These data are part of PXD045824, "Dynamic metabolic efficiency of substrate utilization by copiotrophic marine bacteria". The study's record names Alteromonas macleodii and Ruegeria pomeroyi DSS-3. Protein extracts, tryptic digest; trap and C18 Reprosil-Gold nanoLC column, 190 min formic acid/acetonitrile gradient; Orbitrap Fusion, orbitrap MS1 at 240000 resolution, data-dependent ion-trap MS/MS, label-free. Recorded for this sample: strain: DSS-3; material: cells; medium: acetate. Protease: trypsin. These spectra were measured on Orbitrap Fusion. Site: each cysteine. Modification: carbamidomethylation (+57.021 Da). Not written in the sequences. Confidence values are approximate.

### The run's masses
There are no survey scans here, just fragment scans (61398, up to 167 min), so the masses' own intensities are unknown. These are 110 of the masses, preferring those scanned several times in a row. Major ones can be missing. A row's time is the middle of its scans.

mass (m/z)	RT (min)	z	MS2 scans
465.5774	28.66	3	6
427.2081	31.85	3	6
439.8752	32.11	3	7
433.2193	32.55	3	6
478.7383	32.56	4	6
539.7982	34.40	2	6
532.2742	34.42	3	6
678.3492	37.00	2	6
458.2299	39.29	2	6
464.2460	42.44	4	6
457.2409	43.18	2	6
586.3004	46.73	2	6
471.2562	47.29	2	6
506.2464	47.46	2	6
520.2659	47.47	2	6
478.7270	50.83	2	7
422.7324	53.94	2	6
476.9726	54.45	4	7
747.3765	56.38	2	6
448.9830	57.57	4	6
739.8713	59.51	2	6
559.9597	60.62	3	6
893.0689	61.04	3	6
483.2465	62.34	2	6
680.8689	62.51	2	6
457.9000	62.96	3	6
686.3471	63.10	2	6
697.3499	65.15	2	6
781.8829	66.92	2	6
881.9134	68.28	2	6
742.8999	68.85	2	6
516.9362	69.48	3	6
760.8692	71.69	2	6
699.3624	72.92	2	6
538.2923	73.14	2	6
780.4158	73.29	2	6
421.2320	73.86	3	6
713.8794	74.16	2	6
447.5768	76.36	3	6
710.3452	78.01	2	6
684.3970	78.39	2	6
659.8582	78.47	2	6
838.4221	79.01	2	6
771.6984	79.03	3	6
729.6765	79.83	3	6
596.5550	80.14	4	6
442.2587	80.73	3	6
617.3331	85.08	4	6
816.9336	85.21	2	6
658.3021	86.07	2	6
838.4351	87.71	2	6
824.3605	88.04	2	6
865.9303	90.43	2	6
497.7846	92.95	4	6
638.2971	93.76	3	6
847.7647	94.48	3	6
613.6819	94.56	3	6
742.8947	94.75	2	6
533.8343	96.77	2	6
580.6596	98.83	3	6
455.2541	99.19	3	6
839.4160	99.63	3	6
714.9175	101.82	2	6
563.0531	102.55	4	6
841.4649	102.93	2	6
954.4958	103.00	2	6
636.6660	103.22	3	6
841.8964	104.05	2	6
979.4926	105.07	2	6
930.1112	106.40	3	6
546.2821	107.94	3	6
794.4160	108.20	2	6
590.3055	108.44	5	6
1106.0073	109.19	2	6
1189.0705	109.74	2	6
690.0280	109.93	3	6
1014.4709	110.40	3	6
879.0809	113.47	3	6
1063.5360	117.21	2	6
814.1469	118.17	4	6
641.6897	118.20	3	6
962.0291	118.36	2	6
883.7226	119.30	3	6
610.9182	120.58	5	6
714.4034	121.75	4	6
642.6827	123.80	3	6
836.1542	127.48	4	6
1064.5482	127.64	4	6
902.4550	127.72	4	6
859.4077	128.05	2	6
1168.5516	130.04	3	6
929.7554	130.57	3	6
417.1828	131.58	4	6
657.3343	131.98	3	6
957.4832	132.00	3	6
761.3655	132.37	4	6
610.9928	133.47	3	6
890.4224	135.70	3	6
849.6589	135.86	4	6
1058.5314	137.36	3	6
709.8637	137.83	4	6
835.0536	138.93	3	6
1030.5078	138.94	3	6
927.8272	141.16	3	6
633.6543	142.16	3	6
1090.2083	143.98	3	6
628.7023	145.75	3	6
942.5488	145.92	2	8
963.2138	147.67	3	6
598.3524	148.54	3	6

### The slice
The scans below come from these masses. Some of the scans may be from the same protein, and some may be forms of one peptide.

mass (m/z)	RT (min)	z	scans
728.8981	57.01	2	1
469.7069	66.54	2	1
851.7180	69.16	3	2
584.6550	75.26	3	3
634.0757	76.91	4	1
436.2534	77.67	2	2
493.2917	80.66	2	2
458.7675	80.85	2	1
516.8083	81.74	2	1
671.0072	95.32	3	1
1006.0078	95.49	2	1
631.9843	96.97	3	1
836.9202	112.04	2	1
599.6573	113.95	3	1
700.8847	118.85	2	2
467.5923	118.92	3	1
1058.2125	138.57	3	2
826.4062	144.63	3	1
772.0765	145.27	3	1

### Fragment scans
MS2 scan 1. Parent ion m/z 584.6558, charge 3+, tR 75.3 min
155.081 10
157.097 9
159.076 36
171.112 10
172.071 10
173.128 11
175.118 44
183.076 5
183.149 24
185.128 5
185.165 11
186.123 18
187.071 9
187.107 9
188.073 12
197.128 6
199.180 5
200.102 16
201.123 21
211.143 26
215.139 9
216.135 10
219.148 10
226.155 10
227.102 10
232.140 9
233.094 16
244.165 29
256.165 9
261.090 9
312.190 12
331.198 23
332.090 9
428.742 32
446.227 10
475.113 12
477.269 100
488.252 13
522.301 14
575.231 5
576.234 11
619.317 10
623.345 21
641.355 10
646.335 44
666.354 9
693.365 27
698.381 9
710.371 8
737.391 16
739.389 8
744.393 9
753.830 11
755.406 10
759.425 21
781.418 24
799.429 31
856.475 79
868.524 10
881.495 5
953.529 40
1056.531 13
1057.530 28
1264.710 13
First choice: TGSGGKPLTPPISLDSPK, probability 99%
Source protein: Poly(3-hydroxyalkanoate) polymerase family protein (SPO0112, Q5LWS0)
Peak identities:
* 157.097 = y3-H2O 2+
* 159.076 = b2
* 173.128 = IS-CO internal
* 183.149 = PL-CO internal
* 186.123 = GK internal
* 197.128 = LT-H2O internal
* 201.123 = IS internal
* 211.143 = PL internal
* 215.139 = LT internal
* 226.155 = y2-H2O
* 244.165 = y2
* 312.190 = PLT internal
* 331.198 = y3
* 428.742 = y8 2+
* 446.227 = y4
* 477.269 = y9 2+
* 646.335 = y6
* 698.381 = b8
* 759.425 = y7
* 781.418 = b9-H2O
* 799.429 = b9
* 856.475 = y8
* 953.529 = y9
* 1264.710 = y12

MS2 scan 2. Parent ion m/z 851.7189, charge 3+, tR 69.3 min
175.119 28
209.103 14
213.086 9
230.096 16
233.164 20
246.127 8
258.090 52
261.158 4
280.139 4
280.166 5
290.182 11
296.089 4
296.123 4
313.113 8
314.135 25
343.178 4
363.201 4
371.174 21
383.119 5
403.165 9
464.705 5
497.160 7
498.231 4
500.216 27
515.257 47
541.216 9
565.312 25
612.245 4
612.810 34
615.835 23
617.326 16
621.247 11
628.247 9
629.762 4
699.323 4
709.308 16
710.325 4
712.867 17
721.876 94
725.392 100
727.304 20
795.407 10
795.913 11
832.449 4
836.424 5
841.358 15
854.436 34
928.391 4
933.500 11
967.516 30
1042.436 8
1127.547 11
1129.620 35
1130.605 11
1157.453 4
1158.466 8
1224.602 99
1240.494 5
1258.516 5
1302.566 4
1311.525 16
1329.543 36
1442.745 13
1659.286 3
First choice: HAATCSVNSNDTAPCIEPLPQDR, probability 99%
Source protein: Poly(3-hydroxyalkanoate) polymerase family protein (SPO0112, Q5LWS0)
Peak identities:
* 175.119 = y1
* 209.103 = b2
* 230.096 = PC-CO internal
* 258.090 = PC internal
* 280.139 = b3
* 363.201 = y6 2+
* 371.174 = PCI internal
* 403.165 = CIE internal
* 464.705 = b9 2+
* 498.231 = y4-NH3
* 500.216 = PCIE internal
* 515.257 = y4
* 541.216 = b5
* 612.810 = y10 2+
* 621.247 = b12-NH3 2+
* 628.247 = b6
* 629.762 = b12 2+
* 709.308 = b7-H2O
* 725.392 = y6
* 836.424 = y7-H2O
* 841.358 = b8
* 854.436 = y7
* 928.391 = b9
* 967.516 = y8
* 1042.436 = b10
* 1127.547 = y9
* 1157.453 = b11
* 1224.602 = y10
* 1240.494 = b12-H2O
* 1258.516 = b12
* 1311.525 = b13-H2O
* 1329.543 = b13

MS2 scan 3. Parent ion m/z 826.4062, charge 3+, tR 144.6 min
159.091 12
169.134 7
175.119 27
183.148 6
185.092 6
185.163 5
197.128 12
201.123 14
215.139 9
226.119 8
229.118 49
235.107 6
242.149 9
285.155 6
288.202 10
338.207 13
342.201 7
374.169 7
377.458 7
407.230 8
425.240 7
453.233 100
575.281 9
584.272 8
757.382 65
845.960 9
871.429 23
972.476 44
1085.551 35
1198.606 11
First choice: [-17.0265]-QILDMFSPSNYLLTNPEVQER, probability 90%
Source protein: Poly(3-hydroxyalkanoate) polymerase family protein (SPO0112, Q5LWS0)
Peak identities:
* 175.119 = y1
* 185.092 = SP internal
* 197.128 = a2
* 201.123 = LD-CO internal
* 215.139 = LT internal
* 229.118 = LD internal
* 235.107 = FS internal
* 338.207 = b3
* 342.201 = ILD internal
* 425.240 = a4
* 453.233 = b4
* 575.281 = PSNYL internal
* 584.272 = b5
* 757.382 = y6
* 871.429 = y7
* 972.476 = y8
* 1085.551 = y9

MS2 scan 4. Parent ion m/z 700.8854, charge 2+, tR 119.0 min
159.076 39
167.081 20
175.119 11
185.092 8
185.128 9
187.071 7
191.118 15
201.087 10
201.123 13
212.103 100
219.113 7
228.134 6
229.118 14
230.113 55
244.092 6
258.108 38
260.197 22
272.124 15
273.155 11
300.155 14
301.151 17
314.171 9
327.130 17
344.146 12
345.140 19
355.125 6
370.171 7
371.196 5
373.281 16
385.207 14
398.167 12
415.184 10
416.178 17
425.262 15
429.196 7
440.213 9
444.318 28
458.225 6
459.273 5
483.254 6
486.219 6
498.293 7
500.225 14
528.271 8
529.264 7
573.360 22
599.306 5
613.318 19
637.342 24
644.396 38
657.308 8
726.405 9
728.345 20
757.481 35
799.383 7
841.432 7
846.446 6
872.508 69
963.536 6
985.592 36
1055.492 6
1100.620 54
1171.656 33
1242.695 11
First choice: ASAADLDLAEALLK, probability 99%
Source protein: Pyrroline-5-carboxylate reductase (proC, A0A850LI18)
Peak identities:
* 159.076 = b2
* 185.128 = LA internal
* 187.071 = AD internal
* 201.087 = AE internal
* 201.123 = DL-CO internal
* 212.103 = b3-H2O
* 229.118 = DL internal
* 230.113 = b3
* 258.108 = AAD internal
* 260.197 = y2
* 272.124 = AEA internal
* 273.155 = a4
* 300.155 = ADL internal
* 301.151 = b4
* 314.171 = LAE internal
* 344.146 = DLD internal
* 345.140 = SAAD internal
* 373.281 = y3
* 385.207 = LAEA internal
* 398.167 = b5-H2O
* 415.184 = ADLD internal
* 416.178 = b5
* 429.196 = DLAE internal
* 444.318 = y4
* 529.264 = b6
* 573.360 = y5
* 644.396 = y6
* 757.481 = y7
* 872.508 = y8
* 985.592 = y9
* 1100.620 = y10
* 1171.656 = y11
* 1242.695 = y12

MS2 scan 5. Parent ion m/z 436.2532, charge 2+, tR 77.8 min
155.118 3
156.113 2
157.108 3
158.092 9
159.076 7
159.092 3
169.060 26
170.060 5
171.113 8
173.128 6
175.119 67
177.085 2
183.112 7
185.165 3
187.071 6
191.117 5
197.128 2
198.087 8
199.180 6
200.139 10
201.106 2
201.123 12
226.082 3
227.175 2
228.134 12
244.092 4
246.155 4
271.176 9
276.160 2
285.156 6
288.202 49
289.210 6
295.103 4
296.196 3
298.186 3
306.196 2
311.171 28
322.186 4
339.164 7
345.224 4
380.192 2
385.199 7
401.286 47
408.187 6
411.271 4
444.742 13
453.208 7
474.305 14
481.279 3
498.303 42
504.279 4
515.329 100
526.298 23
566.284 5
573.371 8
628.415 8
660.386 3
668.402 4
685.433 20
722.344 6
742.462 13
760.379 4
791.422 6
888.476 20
First choice: EGGLNLLR, probability 99%
Source protein: Poly(3-hydroxyalkanoate) polymerase family protein (SPO0112, Q5LWS0)
Peak identities:
* 157.108 = y1-H2O
* 158.092 = y1-NH3
* 159.076 = a2
* 169.060 = b2-H2O
* 171.113 = GL internal
* 175.119 = y1
* 187.071 = b2
* 199.180 = LL-CO internal
* 200.139 = LN-CO internal
* 226.082 = b3-H2O
* 227.175 = LL internal
* 228.134 = LN internal
* 244.092 = b3
* 271.176 = y2-NH3
* 285.156 = GLN internal
* 288.202 = y2
* 306.196 = y5-NH3 2+
* 339.164 = b4-H2O
* 401.286 = y3
* 453.208 = b5-H2O
* 498.303 = y4-NH3
* 515.329 = y4
* 628.415 = y5
* 668.402 = y6-NH3
* 685.433 = y6
* 742.462 = y7
Apparently also in the isolation window: LSAFPMRPPYK (3+), giving b2 201.123, y4 504.279, y5 660.386, y6 791.422, y7 888.476

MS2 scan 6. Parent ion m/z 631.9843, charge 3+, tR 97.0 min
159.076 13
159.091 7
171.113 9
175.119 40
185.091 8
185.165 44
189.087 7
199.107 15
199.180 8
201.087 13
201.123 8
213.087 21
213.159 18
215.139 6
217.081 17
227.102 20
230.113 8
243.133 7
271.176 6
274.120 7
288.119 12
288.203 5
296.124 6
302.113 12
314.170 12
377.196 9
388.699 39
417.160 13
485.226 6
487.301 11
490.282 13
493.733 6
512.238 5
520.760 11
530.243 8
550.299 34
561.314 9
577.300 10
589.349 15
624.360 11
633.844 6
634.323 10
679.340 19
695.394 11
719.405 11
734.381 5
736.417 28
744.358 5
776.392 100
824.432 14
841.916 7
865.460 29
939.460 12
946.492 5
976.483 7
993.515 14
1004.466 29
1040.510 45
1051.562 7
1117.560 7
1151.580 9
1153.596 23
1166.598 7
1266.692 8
First choice: TGSKPYPDTGLPEFLDR with an M+1 precursor, probability 98%
Source protein: Poly(3-hydroxyalkanoate) polymerase family protein (SPO0112, Q5LWS0)
Peak identities:
* 159.076 = b2
* 175.119 = y1
* 388.699 = y6 2+
* 493.733 = b10-H2O 2+
* 550.299 = y4
* 634.323 = b6
* 679.340 = y5
* 776.392 = y6
* 946.492 = y8
* 1004.466 = b10
* 1117.560 = b11

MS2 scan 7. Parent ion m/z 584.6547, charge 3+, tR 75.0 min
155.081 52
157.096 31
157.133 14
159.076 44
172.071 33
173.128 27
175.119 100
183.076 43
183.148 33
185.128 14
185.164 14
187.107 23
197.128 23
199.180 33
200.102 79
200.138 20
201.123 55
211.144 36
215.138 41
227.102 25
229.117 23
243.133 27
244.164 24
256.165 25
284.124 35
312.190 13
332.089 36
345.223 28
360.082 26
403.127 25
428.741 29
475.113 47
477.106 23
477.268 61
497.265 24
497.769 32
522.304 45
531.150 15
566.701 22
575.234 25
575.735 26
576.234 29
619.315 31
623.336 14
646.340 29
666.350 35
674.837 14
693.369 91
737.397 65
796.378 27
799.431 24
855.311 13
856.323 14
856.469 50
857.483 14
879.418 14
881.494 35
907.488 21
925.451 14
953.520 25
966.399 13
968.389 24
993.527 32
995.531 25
Same precursor as scan 1 and at about the same time. Shared peaks include that scan's b2, b9, y2, y6, y8, y8 2+, y9 and y9 2+.
First choice: TGSGGKPLTPPISLDSPK, probability 90%
Source protein: Poly(3-hydroxyalkanoate) polymerase family protein (SPO0112, Q5LWS0)
Peak identities:
* 157.096 = y3-H2O 2+
* 159.076 = b2
* 244.164 = y2
* 428.741 = y8 2+
* 477.268 = y9 2+
* 497.265 = b11 2+
* 646.340 = y6
* 799.431 = b9
* 856.469 = y8
* 953.520 = y9
* 993.527 = b11

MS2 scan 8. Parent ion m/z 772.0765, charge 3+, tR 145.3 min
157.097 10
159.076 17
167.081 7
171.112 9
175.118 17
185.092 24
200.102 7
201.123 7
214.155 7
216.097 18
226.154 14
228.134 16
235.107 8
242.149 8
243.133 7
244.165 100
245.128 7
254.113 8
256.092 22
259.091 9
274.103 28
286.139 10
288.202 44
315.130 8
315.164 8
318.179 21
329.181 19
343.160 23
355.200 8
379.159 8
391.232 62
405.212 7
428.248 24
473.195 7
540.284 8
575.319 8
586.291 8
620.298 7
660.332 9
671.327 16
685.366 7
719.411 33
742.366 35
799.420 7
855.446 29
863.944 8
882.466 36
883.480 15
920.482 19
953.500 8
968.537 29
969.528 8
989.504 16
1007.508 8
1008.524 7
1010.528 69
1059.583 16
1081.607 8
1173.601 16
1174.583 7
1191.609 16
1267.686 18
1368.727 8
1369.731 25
First choice: LGDGIFGLFSPSIGAYSQIFPK, probability 99%
Source protein: DoxX (SPO1278, Q5LTY2)
Peak identities:
* 171.112 = b2
* 226.154 = y2-H2O
* 242.149 = IGA internal
* 244.165 = y2
* 286.139 = b3
* 315.164 = a4
* 318.179 = GIF internal
* 329.181 = SQI internal
* 343.160 = b4
* 379.159 = YSQ internal
* 391.232 = y3
* 405.212 = GLFS internal
* 660.332 = b7
* 719.411 = y6
* 882.466 = y7
* 920.482 = b9
* 953.500 = y8
* 989.504 = b10-H2O
* 1007.508 = b10
* 1010.528 = y9
* 1173.601 = b12-H2O
* 1191.609 = b12
Apparently also in the isolation window: ASDAQLEEVTDALLLAMHDLR (3+), giving b2 159.076, y1 175.118, b3 274.103, y2 288.202, b5 473.195, y4 540.284, y5 671.327, y6 742.366, y7 855.446, y8 968.537, y11 1267.686, y12 1368.727

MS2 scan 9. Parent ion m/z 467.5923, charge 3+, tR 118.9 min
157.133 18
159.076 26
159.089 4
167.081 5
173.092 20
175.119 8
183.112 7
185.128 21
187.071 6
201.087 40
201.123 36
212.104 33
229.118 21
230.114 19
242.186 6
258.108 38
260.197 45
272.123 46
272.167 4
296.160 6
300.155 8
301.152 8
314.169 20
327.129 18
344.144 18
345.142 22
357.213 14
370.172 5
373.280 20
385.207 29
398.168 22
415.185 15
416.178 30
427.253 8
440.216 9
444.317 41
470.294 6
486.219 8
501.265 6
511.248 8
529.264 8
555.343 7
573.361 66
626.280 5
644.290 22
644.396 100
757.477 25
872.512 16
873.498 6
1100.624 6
The same neutral mass as scan 4, in a different charge state and at about the same time. The peaks in common include that scan's y2, y3, y4, y5, y6, y7, y8 and y10.
First choice: ASAADLDLAEALLK, probability 99%
Source protein: Pyrroline-5-carboxylate reductase (proC, A0A850LI18)
Peak identities:
* 157.133 = LA-CO internal
* 159.076 = b2
* 173.092 = AE-CO internal
* 185.128 = LA internal
* 187.071 = AD internal
* 201.087 = AE internal
* 201.123 = DL-CO internal
* 212.104 = b3-H2O
* 229.118 = DL internal
* 230.114 = b3
* 242.186 = y2-H2O
* 258.108 = AAD internal
* 260.197 = y2
* 272.123 = AEA internal
* 296.160 = LAE-H2O internal
* 300.155 = ADL internal
* 301.152 = b4
* 314.169 = LAE internal
* 344.144 = DLD internal
* 345.142 = SAAD internal
* 373.280 = y3
* 385.207 = LAEA internal
* 398.168 = b5-H2O
* 415.185 = ADLD internal
* 416.178 = b5
* 427.253 = EALL internal
* 444.317 = y4
* 501.265 = a6
* 511.248 = b6-H2O
* 529.264 = b6
* 555.343 = y5-H2O
* 573.361 = y5
* 626.280 = b7-H2O
* 644.290 = b7
* 644.396 = y6
* 757.477 = y7
* 872.512 = y8
* 1100.624 = y10

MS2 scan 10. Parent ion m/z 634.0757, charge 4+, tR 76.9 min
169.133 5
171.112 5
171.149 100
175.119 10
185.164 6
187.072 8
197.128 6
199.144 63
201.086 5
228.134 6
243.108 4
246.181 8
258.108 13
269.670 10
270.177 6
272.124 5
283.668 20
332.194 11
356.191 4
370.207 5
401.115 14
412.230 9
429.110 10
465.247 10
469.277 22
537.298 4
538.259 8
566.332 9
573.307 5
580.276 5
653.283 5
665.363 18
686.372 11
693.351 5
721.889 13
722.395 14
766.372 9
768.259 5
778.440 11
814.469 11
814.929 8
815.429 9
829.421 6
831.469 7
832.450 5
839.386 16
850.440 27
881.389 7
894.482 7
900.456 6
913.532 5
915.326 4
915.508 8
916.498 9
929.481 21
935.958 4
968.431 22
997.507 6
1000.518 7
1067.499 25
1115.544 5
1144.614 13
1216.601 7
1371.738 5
First choice: SGKPVPPPAMGNALTDAPGTYVHQK, probability 90%
Source protein: Poly(3-hydroxyalkanoate) polymerase family protein (SPO0112, Q5LWS0)
Peak identities:
* 283.668 = b6 2+
* 332.194 = b7 2+
* 370.207 = b4
* 412.230 = y3
* 465.247 = y8 2+
* 469.277 = b5
* 566.332 = b6
* 831.469 = b9
* 929.481 = y8
* 935.958 = y18 2+
* 1000.518 = y9
* 1115.544 = y10
* 1216.601 = y11
Apparently also in the isolation window: VVAGEAGGITQHIGAYQVK (3+), giving b2 199.144, y2 246.181, y6 665.363, y7 778.440, y8 915.508, y10 1144.614, y13 1371.738

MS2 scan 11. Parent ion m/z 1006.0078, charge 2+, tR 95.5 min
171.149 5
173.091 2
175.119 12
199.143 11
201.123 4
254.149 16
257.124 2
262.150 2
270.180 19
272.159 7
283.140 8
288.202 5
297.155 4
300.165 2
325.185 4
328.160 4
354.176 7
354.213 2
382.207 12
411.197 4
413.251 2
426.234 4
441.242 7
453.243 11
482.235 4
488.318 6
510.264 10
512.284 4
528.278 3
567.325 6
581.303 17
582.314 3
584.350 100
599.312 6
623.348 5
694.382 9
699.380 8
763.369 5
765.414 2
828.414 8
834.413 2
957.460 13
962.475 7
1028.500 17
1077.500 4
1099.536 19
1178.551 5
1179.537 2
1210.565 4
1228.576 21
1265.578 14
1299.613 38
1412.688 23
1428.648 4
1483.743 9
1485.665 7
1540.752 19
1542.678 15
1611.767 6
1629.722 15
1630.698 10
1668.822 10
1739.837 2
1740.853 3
First choice: ATVAGAGALAEAAEEDPAQLR, probability 99%
Source protein: Pyrroline-5-carboxylate reductase (proC, A0A850LI18)
Peak identities:
* 173.091 = b2
* 175.119 = y1
* 201.123 = TV internal
* 254.149 = b3-H2O
* 257.124 = AGAG internal
* 272.159 = b3
* 288.202 = y2
* 297.155 = PAQ internal
* 325.185 = b4-H2O
* 382.207 = b5-H2O
* 453.243 = b6-H2O
* 510.264 = b7-H2O
* 528.278 = b7
* 567.325 = y5-NH3
* 581.303 = b8-H2O
* 584.350 = y5
* 599.312 = b8
* 694.382 = b9-H2O
* 699.380 = y6
* 765.414 = b10-H2O
* 828.414 = y7
* 957.460 = y8
* 1028.500 = y9
* 1099.536 = y10
* 1210.565 = y11-H2O
* 1228.576 = y11
* 1299.613 = y12
* 1412.688 = y13
* 1483.743 = y14
* 1540.752 = y15
* 1668.822 = y17
* 1739.837 = y18
* 1740.853 = y18 isotope
Apparently also in the isolation window: VVALSGGYSTDQACDLLSR (2+), giving b2 199.143, y2 262.150, b3 270.180, y4 488.318, y6 763.369, y7 834.413, y8 962.475, y9 1077.500, y10 1178.551, y11 1265.578, y13 1485.665, y14 1542.678, y15 1629.722

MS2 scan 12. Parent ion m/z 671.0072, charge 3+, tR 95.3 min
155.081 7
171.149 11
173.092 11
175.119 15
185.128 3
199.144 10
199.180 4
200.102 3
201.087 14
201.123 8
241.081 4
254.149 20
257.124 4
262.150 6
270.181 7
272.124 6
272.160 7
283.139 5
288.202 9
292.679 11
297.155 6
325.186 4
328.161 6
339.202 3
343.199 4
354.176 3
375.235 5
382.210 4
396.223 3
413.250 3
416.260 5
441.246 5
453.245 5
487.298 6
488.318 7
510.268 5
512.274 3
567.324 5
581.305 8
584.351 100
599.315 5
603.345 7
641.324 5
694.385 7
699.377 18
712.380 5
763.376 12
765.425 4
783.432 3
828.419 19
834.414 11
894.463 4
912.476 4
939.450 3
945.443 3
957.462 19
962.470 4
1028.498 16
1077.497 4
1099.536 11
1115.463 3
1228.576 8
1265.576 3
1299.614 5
The same neutral mass as scan 11, in a different charge state and at about the same time. The peaks in common include scan 11's y5, y6, y7, y8, y9, y10, y11 and y12.
First choice: ATVAGAGALAEAAEEDPAQLR, probability 99%
Source protein: Pyrroline-5-carboxylate reductase (proC, A0A850LI18)
Peak identities:
* 155.081 = b2-H2O
* 173.092 = b2
* 175.119 = y1
* 185.128 = AL internal
* 200.102 = AQ internal
* 201.087 = AE internal
* 201.123 = TV internal
* 254.149 = b3-H2O
* 257.124 = AGAG internal
* 272.124 = AEA internal
* 272.160 = b3
* 288.202 = y2
* 292.679 = y5 2+
* 297.155 = PAQ internal
* 325.186 = b4-H2O
* 343.199 = b4
* 382.210 = b5-H2O
* 416.260 = y3
* 453.245 = b6-H2O
* 487.298 = y4
* 510.268 = b7-H2O
* 567.324 = y5-NH3
* 581.305 = b8-H2O
* 584.351 = y5
* 599.315 = b8
* 694.385 = b9-H2O
* 699.377 = y6
* 765.425 = b10-H2O
* 783.432 = b10
* 828.419 = y7
* 894.463 = b11-H2O
* 912.476 = b11
* 939.450 = y8-H2O
* 957.462 = y8
* 1028.498 = y9
* 1099.536 = y10
* 1228.576 = y11
* 1299.614 = y12
Apparently also in the isolation window: VVALSGGYSTDQACDLLSR (3+), giving b2 199.144, y2 262.150, b3 270.181, y3 375.235, y4 488.318, y5 603.345, y6 763.376, y7 834.414, y8 962.470, y9 1077.497, y11 1265.576

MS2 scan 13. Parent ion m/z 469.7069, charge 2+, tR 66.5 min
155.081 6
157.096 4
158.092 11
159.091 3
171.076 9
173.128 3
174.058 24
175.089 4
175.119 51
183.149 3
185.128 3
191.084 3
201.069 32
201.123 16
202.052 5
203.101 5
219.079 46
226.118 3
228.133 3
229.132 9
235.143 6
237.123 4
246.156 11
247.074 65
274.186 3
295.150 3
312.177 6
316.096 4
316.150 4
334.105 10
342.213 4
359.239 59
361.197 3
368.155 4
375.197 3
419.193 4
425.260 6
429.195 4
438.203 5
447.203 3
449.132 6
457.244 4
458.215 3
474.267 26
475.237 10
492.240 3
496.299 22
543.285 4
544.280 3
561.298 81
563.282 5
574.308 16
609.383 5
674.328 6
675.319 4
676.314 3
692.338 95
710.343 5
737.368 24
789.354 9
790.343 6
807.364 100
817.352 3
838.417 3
First choice: MDMSDIAR, probability 99%
Source protein: Pyrroline-5-carboxylate reductase (proC, A0A850LI18)
Peak identities:
* 158.092 = y1-NH3
* 175.119 = y1
* 185.128 = IA internal
* 219.079 = a2
* 229.132 = y2-NH3
* 246.156 = y2
* 247.074 = b2
* 316.096 = DMS-H2O internal
* 316.150 = SDI internal
* 334.105 = DMS internal
* 342.213 = y3-NH3
* 359.239 = y3
* 449.132 = DMSD internal
* 457.244 = y4-NH3
* 474.267 = y4
* 543.285 = y5-H2O
* 561.298 = y5
* 674.328 = y6-H2O
* 692.338 = y6
* 789.354 = y7-H2O
* 790.343 = y7-NH3
* 807.364 = y7

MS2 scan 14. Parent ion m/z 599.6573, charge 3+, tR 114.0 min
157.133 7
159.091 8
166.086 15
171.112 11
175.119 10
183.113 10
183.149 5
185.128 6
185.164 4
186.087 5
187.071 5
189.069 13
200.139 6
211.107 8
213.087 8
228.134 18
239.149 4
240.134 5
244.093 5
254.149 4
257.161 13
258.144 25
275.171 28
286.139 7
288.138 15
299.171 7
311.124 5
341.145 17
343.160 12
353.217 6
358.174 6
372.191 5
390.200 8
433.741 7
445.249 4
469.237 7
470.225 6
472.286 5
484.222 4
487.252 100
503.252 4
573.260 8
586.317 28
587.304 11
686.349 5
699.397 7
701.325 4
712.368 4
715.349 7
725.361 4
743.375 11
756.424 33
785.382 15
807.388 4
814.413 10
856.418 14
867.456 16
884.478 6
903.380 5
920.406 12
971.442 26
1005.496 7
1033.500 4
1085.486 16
First choice: MGVVDAIGAVQGIVPDQK, probability 99%
Source protein: Poly(3-hydroxyalkanoate) polymerase family protein (SPO0112, Q5LWS0)
Peak identities:
* 157.133 = AI-CO internal
* 171.112 = IG internal
* 185.128 = AI internal
* 186.087 = QG internal
* 187.071 = DA internal
* 189.069 = b2
* 200.139 = VQ-CO internal
* 213.087 = PD internal
* 228.134 = VQ internal
* 244.093 = DQ internal
* 257.161 = y2-H2O
* 258.144 = y2-NH3
* 275.171 = y2
* 286.139 = VDA internal
* 288.138 = b3
* 299.171 = AVQ internal
* 341.145 = PDQ internal
* 372.191 = y3-H2O
* 390.200 = y3
* 433.741 = y8-H2O 2+
* 469.237 = y4-H2O
* 470.225 = y4-NH3
* 484.222 = b5-H2O
* 487.252 = y4
* 573.260 = b6
* 586.317 = y5
* 686.349 = b7
* 699.397 = y6
* 725.361 = b8-H2O
* 743.375 = b8
* 756.424 = y7
* 814.413 = b9
* 867.456 = y8-NH3
* 884.478 = y8

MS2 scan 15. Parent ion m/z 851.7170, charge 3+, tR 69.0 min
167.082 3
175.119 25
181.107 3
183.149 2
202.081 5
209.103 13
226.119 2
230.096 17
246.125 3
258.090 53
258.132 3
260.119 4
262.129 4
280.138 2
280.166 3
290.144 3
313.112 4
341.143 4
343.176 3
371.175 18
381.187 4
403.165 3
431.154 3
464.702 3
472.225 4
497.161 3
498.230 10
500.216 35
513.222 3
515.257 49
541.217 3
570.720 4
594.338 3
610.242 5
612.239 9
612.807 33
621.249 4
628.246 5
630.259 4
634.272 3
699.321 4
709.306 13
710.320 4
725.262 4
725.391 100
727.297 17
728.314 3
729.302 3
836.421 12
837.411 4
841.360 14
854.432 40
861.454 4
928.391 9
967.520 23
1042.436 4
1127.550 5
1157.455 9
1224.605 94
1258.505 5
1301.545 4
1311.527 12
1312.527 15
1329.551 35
The same precursor as scan 2 and at about the same time. Shared peaks include that scan's y1, y4, y6, y7, y8, y9, y10 and y10 2+.
First choice: HAATCSVNSNDTAPCIEPLPQDR, probability 99%
Source protein: Poly(3-hydroxyalkanoate) polymerase family protein (SPO0112, Q5LWS0)
Peak identities:
* 175.119 = y1
* 181.107 = a2
* 202.081 = NS internal
* 209.103 = b2
* 226.119 = PQ internal
* 230.096 = PC-CO internal
* 258.090 = PC internal
* 258.132 = y4 2+
* 262.129 = b3-H2O
* 280.138 = b3
* 290.144 = y2
* 341.143 = PQD internal
* 371.175 = PCI internal
* 381.187 = b4
* 403.165 = CIE internal
* 431.154 = NSND internal
* 464.702 = b9 2+
* 498.230 = y4-NH3
* 500.216 = PCIE internal
* 513.222 = a5
* 515.257 = y4
* 541.217 = b5
* 570.720 = b11-NH3 2+
* 610.242 = b6-H2O
* 612.807 = y10 2+
* 621.249 = b12-NH3 2+
* 628.246 = b6
* 709.306 = b7-H2O
* 725.391 = y6
* 836.421 = y7-H2O
* 837.411 = y7-NH3
* 841.360 = b8
* 854.432 = y7
* 928.391 = b9
* 967.520 = y8
* 1042.436 = b10
* 1127.550 = y9
* 1157.455 = b11
* 1224.605 = y10
* 1258.505 = b12
* 1301.545 = a13
* 1311.527 = b13-H2O
* 1312.527 = b13-NH3
* 1329.551 = b13

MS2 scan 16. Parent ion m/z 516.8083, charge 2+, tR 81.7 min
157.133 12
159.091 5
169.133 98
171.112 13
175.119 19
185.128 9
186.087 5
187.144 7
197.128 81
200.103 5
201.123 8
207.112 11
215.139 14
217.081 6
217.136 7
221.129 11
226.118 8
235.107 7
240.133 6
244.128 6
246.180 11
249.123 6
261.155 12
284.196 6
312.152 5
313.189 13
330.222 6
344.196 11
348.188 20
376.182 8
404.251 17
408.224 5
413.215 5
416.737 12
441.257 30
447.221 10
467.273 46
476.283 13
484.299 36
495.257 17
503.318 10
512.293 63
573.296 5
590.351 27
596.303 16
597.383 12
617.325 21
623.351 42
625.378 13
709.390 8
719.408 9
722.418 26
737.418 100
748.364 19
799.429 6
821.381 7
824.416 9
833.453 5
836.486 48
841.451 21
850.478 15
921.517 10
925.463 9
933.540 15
First choice: VPVFSVGTVK, probability 99%
Source protein: Poly(3-hydroxyalkanoate) polymerase family protein (SPO0112, Q5LWS0)
Peak identities:
* 169.133 = a2
* 197.128 = b2
* 201.123 = TV internal
* 207.112 = FS-CO internal
* 226.118 = SVG-H2O internal
* 235.107 = FS internal
* 244.128 = SVG internal
* 246.180 = y2
* 344.196 = PVF internal
* 404.251 = y4
* 467.273 = y9 2+
* 503.318 = y5
* 590.351 = y6
* 719.408 = y7-H2O
* 737.418 = y7
* 836.486 = y8
* 933.540 = y9
Apparently also in the isolation window: GLIMGLANDK (2+), giving b2 171.112, b3 284.196, y3 376.182, y4 447.221, y6 617.325, y7 748.364

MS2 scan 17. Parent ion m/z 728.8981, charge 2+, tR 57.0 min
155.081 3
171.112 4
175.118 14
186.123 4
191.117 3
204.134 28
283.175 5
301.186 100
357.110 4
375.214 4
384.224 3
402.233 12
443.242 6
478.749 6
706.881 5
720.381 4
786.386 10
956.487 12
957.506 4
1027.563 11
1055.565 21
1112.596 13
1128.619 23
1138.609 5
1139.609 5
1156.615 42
First choice: AFRPGQEVAVTPGK, probability 90%
Source protein: Poly(3-hydroxyalkanoate) polymerase family protein (SPO0112, Q5LWS0)
Peak identities:
* 155.081 = PG internal
* 171.112 = VA internal
* 186.123 = y2-H2O
* 191.117 = a2
* 204.134 = y2
* 283.175 = y3-H2O
* 301.186 = y3
* 375.214 = b3
* 384.224 = y4-H2O
* 402.233 = y4
* 478.749 = b9 2+
* 720.381 = precursor-NH3 2+
* 786.386 = b7
* 956.487 = b9
* 1027.563 = a10
* 1055.565 = b10
* 1128.619 = a11
* 1138.609 = b11-H2O
* 1139.609 = b11-H2O isotope
* 1156.615 = b11

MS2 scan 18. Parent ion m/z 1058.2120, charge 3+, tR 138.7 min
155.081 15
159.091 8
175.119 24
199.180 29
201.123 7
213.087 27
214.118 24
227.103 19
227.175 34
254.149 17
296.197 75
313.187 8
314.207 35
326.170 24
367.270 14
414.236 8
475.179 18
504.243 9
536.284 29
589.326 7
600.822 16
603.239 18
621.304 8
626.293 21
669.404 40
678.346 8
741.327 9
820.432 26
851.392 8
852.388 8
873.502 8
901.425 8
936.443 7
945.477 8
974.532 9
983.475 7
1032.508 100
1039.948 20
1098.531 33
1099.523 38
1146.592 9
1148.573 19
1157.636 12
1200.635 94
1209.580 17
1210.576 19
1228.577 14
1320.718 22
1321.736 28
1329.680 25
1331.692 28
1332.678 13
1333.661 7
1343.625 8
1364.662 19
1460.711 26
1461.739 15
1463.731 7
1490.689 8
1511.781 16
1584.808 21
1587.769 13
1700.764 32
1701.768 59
First choice: VNVTSPNGTTQAALEVLM[+15.9949]EPETGFPGLLNR with an M+1 precursor, probability 65% / VNVTSPN[+0.9840]GTTQAALEVLM[+15.9949]EPETGFPGLLNR, probability 20%
The 1 Da shift has two readings: isotope or deamidation.
Source protein: Pyrroline-5-carboxylate reductase (proC, A0A850LI18)
Peak identities for the leading candidate:
* 175.119 = y1
* 214.118 = b2
* 313.187 = b3
* 414.236 = b4
* 600.822 = y11 2+
* 669.404 = y6
* 873.502 = y8
* 974.532 = y9
* 1200.635 = y11
* 1329.680 = y12

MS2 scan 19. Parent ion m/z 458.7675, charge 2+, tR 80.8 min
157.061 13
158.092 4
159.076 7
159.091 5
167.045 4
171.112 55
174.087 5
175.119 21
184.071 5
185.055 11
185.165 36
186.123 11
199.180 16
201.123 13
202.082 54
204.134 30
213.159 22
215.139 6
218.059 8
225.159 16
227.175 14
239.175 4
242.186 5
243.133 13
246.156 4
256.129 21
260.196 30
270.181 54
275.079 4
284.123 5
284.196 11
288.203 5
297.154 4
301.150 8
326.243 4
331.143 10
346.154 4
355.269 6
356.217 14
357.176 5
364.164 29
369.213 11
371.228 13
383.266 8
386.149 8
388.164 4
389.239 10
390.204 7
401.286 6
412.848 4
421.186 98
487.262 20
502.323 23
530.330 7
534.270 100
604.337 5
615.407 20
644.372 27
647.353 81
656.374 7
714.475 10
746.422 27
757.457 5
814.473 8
First choice: GLVLLGCGK, probability 99%
Source protein: Pyrroline-5-carboxylate reductase (proC, A0A850LI18)
Peak identities:
* 171.112 = b2
* 185.165 = LV-CO internal
* 186.123 = y2-H2O
* 199.180 = LL-CO internal
* 204.134 = y2
* 213.159 = LV internal
* 218.059 = GC internal
* 227.175 = LL internal
* 242.186 = a3
* 270.181 = b3
* 275.079 = GCG internal
* 284.196 = LLG internal
* 326.243 = LVL internal
* 331.143 = LGC internal
* 346.154 = y3-H2O
* 355.269 = a4
* 364.164 = y3
* 383.266 = b4
* 388.164 = LGCG internal
* 421.186 = y4
* 534.270 = y5
* 647.353 = y6
* 746.422 = y7
Apparently also in the isolation window: TGINELLR (2+), giving b2 159.076, y1 175.119, y2 288.203, y3 401.286, y4 530.330, y5 644.372, y6 757.457, y7 814.473

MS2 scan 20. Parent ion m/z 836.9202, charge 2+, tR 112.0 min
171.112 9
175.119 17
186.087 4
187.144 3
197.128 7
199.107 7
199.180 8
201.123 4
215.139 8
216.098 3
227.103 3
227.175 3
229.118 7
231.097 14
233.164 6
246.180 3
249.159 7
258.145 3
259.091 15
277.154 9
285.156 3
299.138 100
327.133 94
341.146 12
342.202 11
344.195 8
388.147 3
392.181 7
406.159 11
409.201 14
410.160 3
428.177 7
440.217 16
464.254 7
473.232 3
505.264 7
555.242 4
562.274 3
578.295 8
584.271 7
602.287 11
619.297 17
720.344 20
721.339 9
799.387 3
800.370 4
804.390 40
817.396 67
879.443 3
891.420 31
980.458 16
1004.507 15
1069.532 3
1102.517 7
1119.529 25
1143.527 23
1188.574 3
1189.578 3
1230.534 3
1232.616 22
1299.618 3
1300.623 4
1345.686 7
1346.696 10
First choice: YYILDLSPENSMVK with an M+1 precursor, probability 99%
Source protein: Poly(3-hydroxyalkanoate) polymerase family protein (SPO0112, Q5LWS0)
Peak identities:
* 199.107 = PE-CO internal
* 199.180 = IL-CO internal
* 201.123 = LS internal
* 227.103 = PE internal
* 227.175 = IL internal
* 229.118 = LD internal
* 246.180 = y2
* 249.159 = YI-CO internal
* 277.154 = YI internal
* 299.138 = a2
* 327.133 = b2
* 341.146 = PEN internal
* 342.202 = ILD internal
* 428.177 = SPEN internal
* 440.217 = b3
* 464.254 = y4
* 505.264 = YILD internal
* 578.295 = y5
* 804.390 = y7
* 891.420 = y8
* 1004.507 = y9
* 1119.529 = y10
* 1232.616 = y11
* 1345.686 = y12
* 1346.696 = y12 isotope

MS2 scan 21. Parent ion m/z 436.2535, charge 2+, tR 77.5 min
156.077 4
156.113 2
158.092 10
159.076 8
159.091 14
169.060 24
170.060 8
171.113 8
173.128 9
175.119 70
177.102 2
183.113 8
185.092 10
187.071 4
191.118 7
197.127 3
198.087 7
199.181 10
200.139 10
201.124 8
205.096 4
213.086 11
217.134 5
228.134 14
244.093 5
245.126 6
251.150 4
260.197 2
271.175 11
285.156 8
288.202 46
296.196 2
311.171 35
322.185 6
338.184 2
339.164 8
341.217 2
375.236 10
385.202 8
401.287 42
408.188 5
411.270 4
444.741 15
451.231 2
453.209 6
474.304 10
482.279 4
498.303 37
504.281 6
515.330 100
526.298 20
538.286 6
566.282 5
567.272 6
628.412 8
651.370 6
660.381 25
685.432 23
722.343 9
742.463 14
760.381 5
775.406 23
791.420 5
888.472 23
Same precursor as scan 5 and at about the same time. Shared peaks include scan 5's b3, y1, y2, y3, y4, y5, y6 and y7.
First choice: EGGLNLLR, probability 99%
Source protein: Poly(3-hydroxyalkanoate) polymerase family protein (SPO0112, Q5LWS0)
Peak identities:
* 158.092 = y1-NH3
* 159.076 = a2
* 169.060 = b2-H2O
* 171.113 = GL internal
* 175.119 = y1
* 187.071 = b2
* 200.139 = LN-CO internal
* 228.134 = LN internal
* 244.093 = b3
* 271.175 = y2-NH3
* 285.156 = GLN internal
* 288.202 = y2
* 339.164 = b4-H2O
* 341.217 = LNL internal
* 401.287 = y3
* 453.209 = b5-H2O
* 498.303 = y4-NH3
* 515.330 = y4
* 567.272 = b6-NH3
* 628.412 = y5
* 685.432 = y6
* 742.463 = y7
Apparently also in the isolation window: LSAFPMRPPYK (3+), giving b2 201.124, y4 504.281, y5 660.381, y6 791.420, y7 888.472

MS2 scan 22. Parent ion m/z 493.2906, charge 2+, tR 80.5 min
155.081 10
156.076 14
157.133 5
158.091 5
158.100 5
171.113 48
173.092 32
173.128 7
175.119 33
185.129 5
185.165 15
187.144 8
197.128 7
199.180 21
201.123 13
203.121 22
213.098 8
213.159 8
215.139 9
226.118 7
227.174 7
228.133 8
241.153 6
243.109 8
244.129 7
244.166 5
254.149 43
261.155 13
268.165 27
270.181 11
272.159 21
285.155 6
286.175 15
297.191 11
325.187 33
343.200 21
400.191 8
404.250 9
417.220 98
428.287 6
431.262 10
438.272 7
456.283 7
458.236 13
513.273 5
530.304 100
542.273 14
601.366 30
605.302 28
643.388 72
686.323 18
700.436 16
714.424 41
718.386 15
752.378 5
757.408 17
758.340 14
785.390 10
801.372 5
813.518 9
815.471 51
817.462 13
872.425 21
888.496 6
First choice: GITALIGNAR, probability 99%
Source protein: Pyrroline-5-carboxylate reductase (proC, A0A850LI18)
Peak identities:
* 155.081 = TA-H2O internal
* 157.133 = AL-CO internal
* 158.091 = y1-NH3
* 171.113 = b2
* 173.092 = TA internal
* 175.119 = y1
* 185.129 = AL internal
* 187.144 = IT-CO internal
* 197.128 = IT-H2O internal
* 199.180 = LI-CO internal
* 215.139 = IT internal
* 227.174 = LI internal
* 243.109 = GNA internal
* 244.166 = a3
* 254.149 = b3-H2O
* 268.165 = ITA-H2O internal
* 272.159 = b3
* 285.155 = IGN internal
* 286.175 = ITA internal
* 325.187 = b4-H2O
* 343.200 = b4
* 400.191 = y4-NH3
* 417.220 = y4
* 428.287 = a5
* 438.272 = b5-H2O
* 456.283 = b5
* 513.273 = y5-NH3
* 530.304 = y5
* 643.388 = y6
* 714.424 = y7
* 815.471 = y8

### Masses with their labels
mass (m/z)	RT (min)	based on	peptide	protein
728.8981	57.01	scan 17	AFRPGQEVAVTPGK	Poly(3-hydroxyalkanoate) polymerase family protein (Q5LWS0)
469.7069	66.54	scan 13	MDMSDIAR	proC
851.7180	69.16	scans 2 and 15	HAATCSVNSNDTAPCIEPLPQDR	Poly(3-hydroxyalkanoate) polymerase family protein (Q5LWS0)
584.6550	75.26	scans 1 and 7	TGSGGKPLTPPISLDSPK	Poly(3-hydroxyalkanoate) polymerase family protein (Q5LWS0)
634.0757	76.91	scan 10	SGKPVPPPAMGNALTDAPGTYVHQK	Poly(3-hydroxyalkanoate) polymerase family protein (Q5LWS0)
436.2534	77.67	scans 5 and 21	EGGLNLLR	Poly(3-hydroxyalkanoate) polymerase family protein (Q5LWS0)
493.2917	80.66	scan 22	GITALIGNAR	proC
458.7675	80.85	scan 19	GLVLLGCGK	proC
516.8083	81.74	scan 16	VPVFSVGTVK	Poly(3-hydroxyalkanoate) polymerase family protein (Q5LWS0)
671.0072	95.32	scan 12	ATVAGAGALAEAAEEDPAQLR	proC
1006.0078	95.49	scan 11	ATVAGAGALAEAAEEDPAQLR	proC
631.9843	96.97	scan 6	TGSKPYPDTGLPEFLDR with an M+1 precursor	Poly(3-hydroxyalkanoate) polymerase family protein (Q5LWS0)
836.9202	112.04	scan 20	YYILDLSPENSMVK with an M+1 precursor	Poly(3-hydroxyalkanoate) polymerase family protein (Q5LWS0)
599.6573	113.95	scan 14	MGVVDAIGAVQGIVPDQK	Poly(3-hydroxyalkanoate) polymerase family protein (Q5LWS0)
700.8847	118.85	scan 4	ASAADLDLAEALLK	proC
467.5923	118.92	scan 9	ASAADLDLAEALLK	proC
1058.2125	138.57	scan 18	VNVTSPNGTTQAALEVLM[+15.9949]EPETGFPGLLNR with an M+1 precursor (uncertain)	proC
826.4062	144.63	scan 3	[-17.0265]-QILDMFSPSNYLLTNPEVQER	Poly(3-hydroxyalkanoate) polymerase family protein (Q5LWS0)
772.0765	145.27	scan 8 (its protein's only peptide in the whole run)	LGDGIFGLFSPSIGAYSQIFPK	DoxX (Q5LTY2) (rests on one peptide)

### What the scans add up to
- Scans 1, 2, 3, 5, 6, 7, 10, 14, 15, 16, 17, 20 and 21: 10 peptides of Poly(3-hydroxyalkanoate) polymerase family protein (SPO0112, Q5LWS0). These scans cover residues 19-36, 39-55, 108-130, 180-200, 204-211, 234-247, 282-295, 327-344, 496-505 and 589-613 of its 613 residues.
- Scans 4, 9, 11, 12, 13, 18, 19 and 22: 6 peptides of Pyrroline-5-carboxylate reductase (proC, A0A850LI18). These scans cover residues 1-8, 10-18, 128-151 and 206-256 of its 271 residues.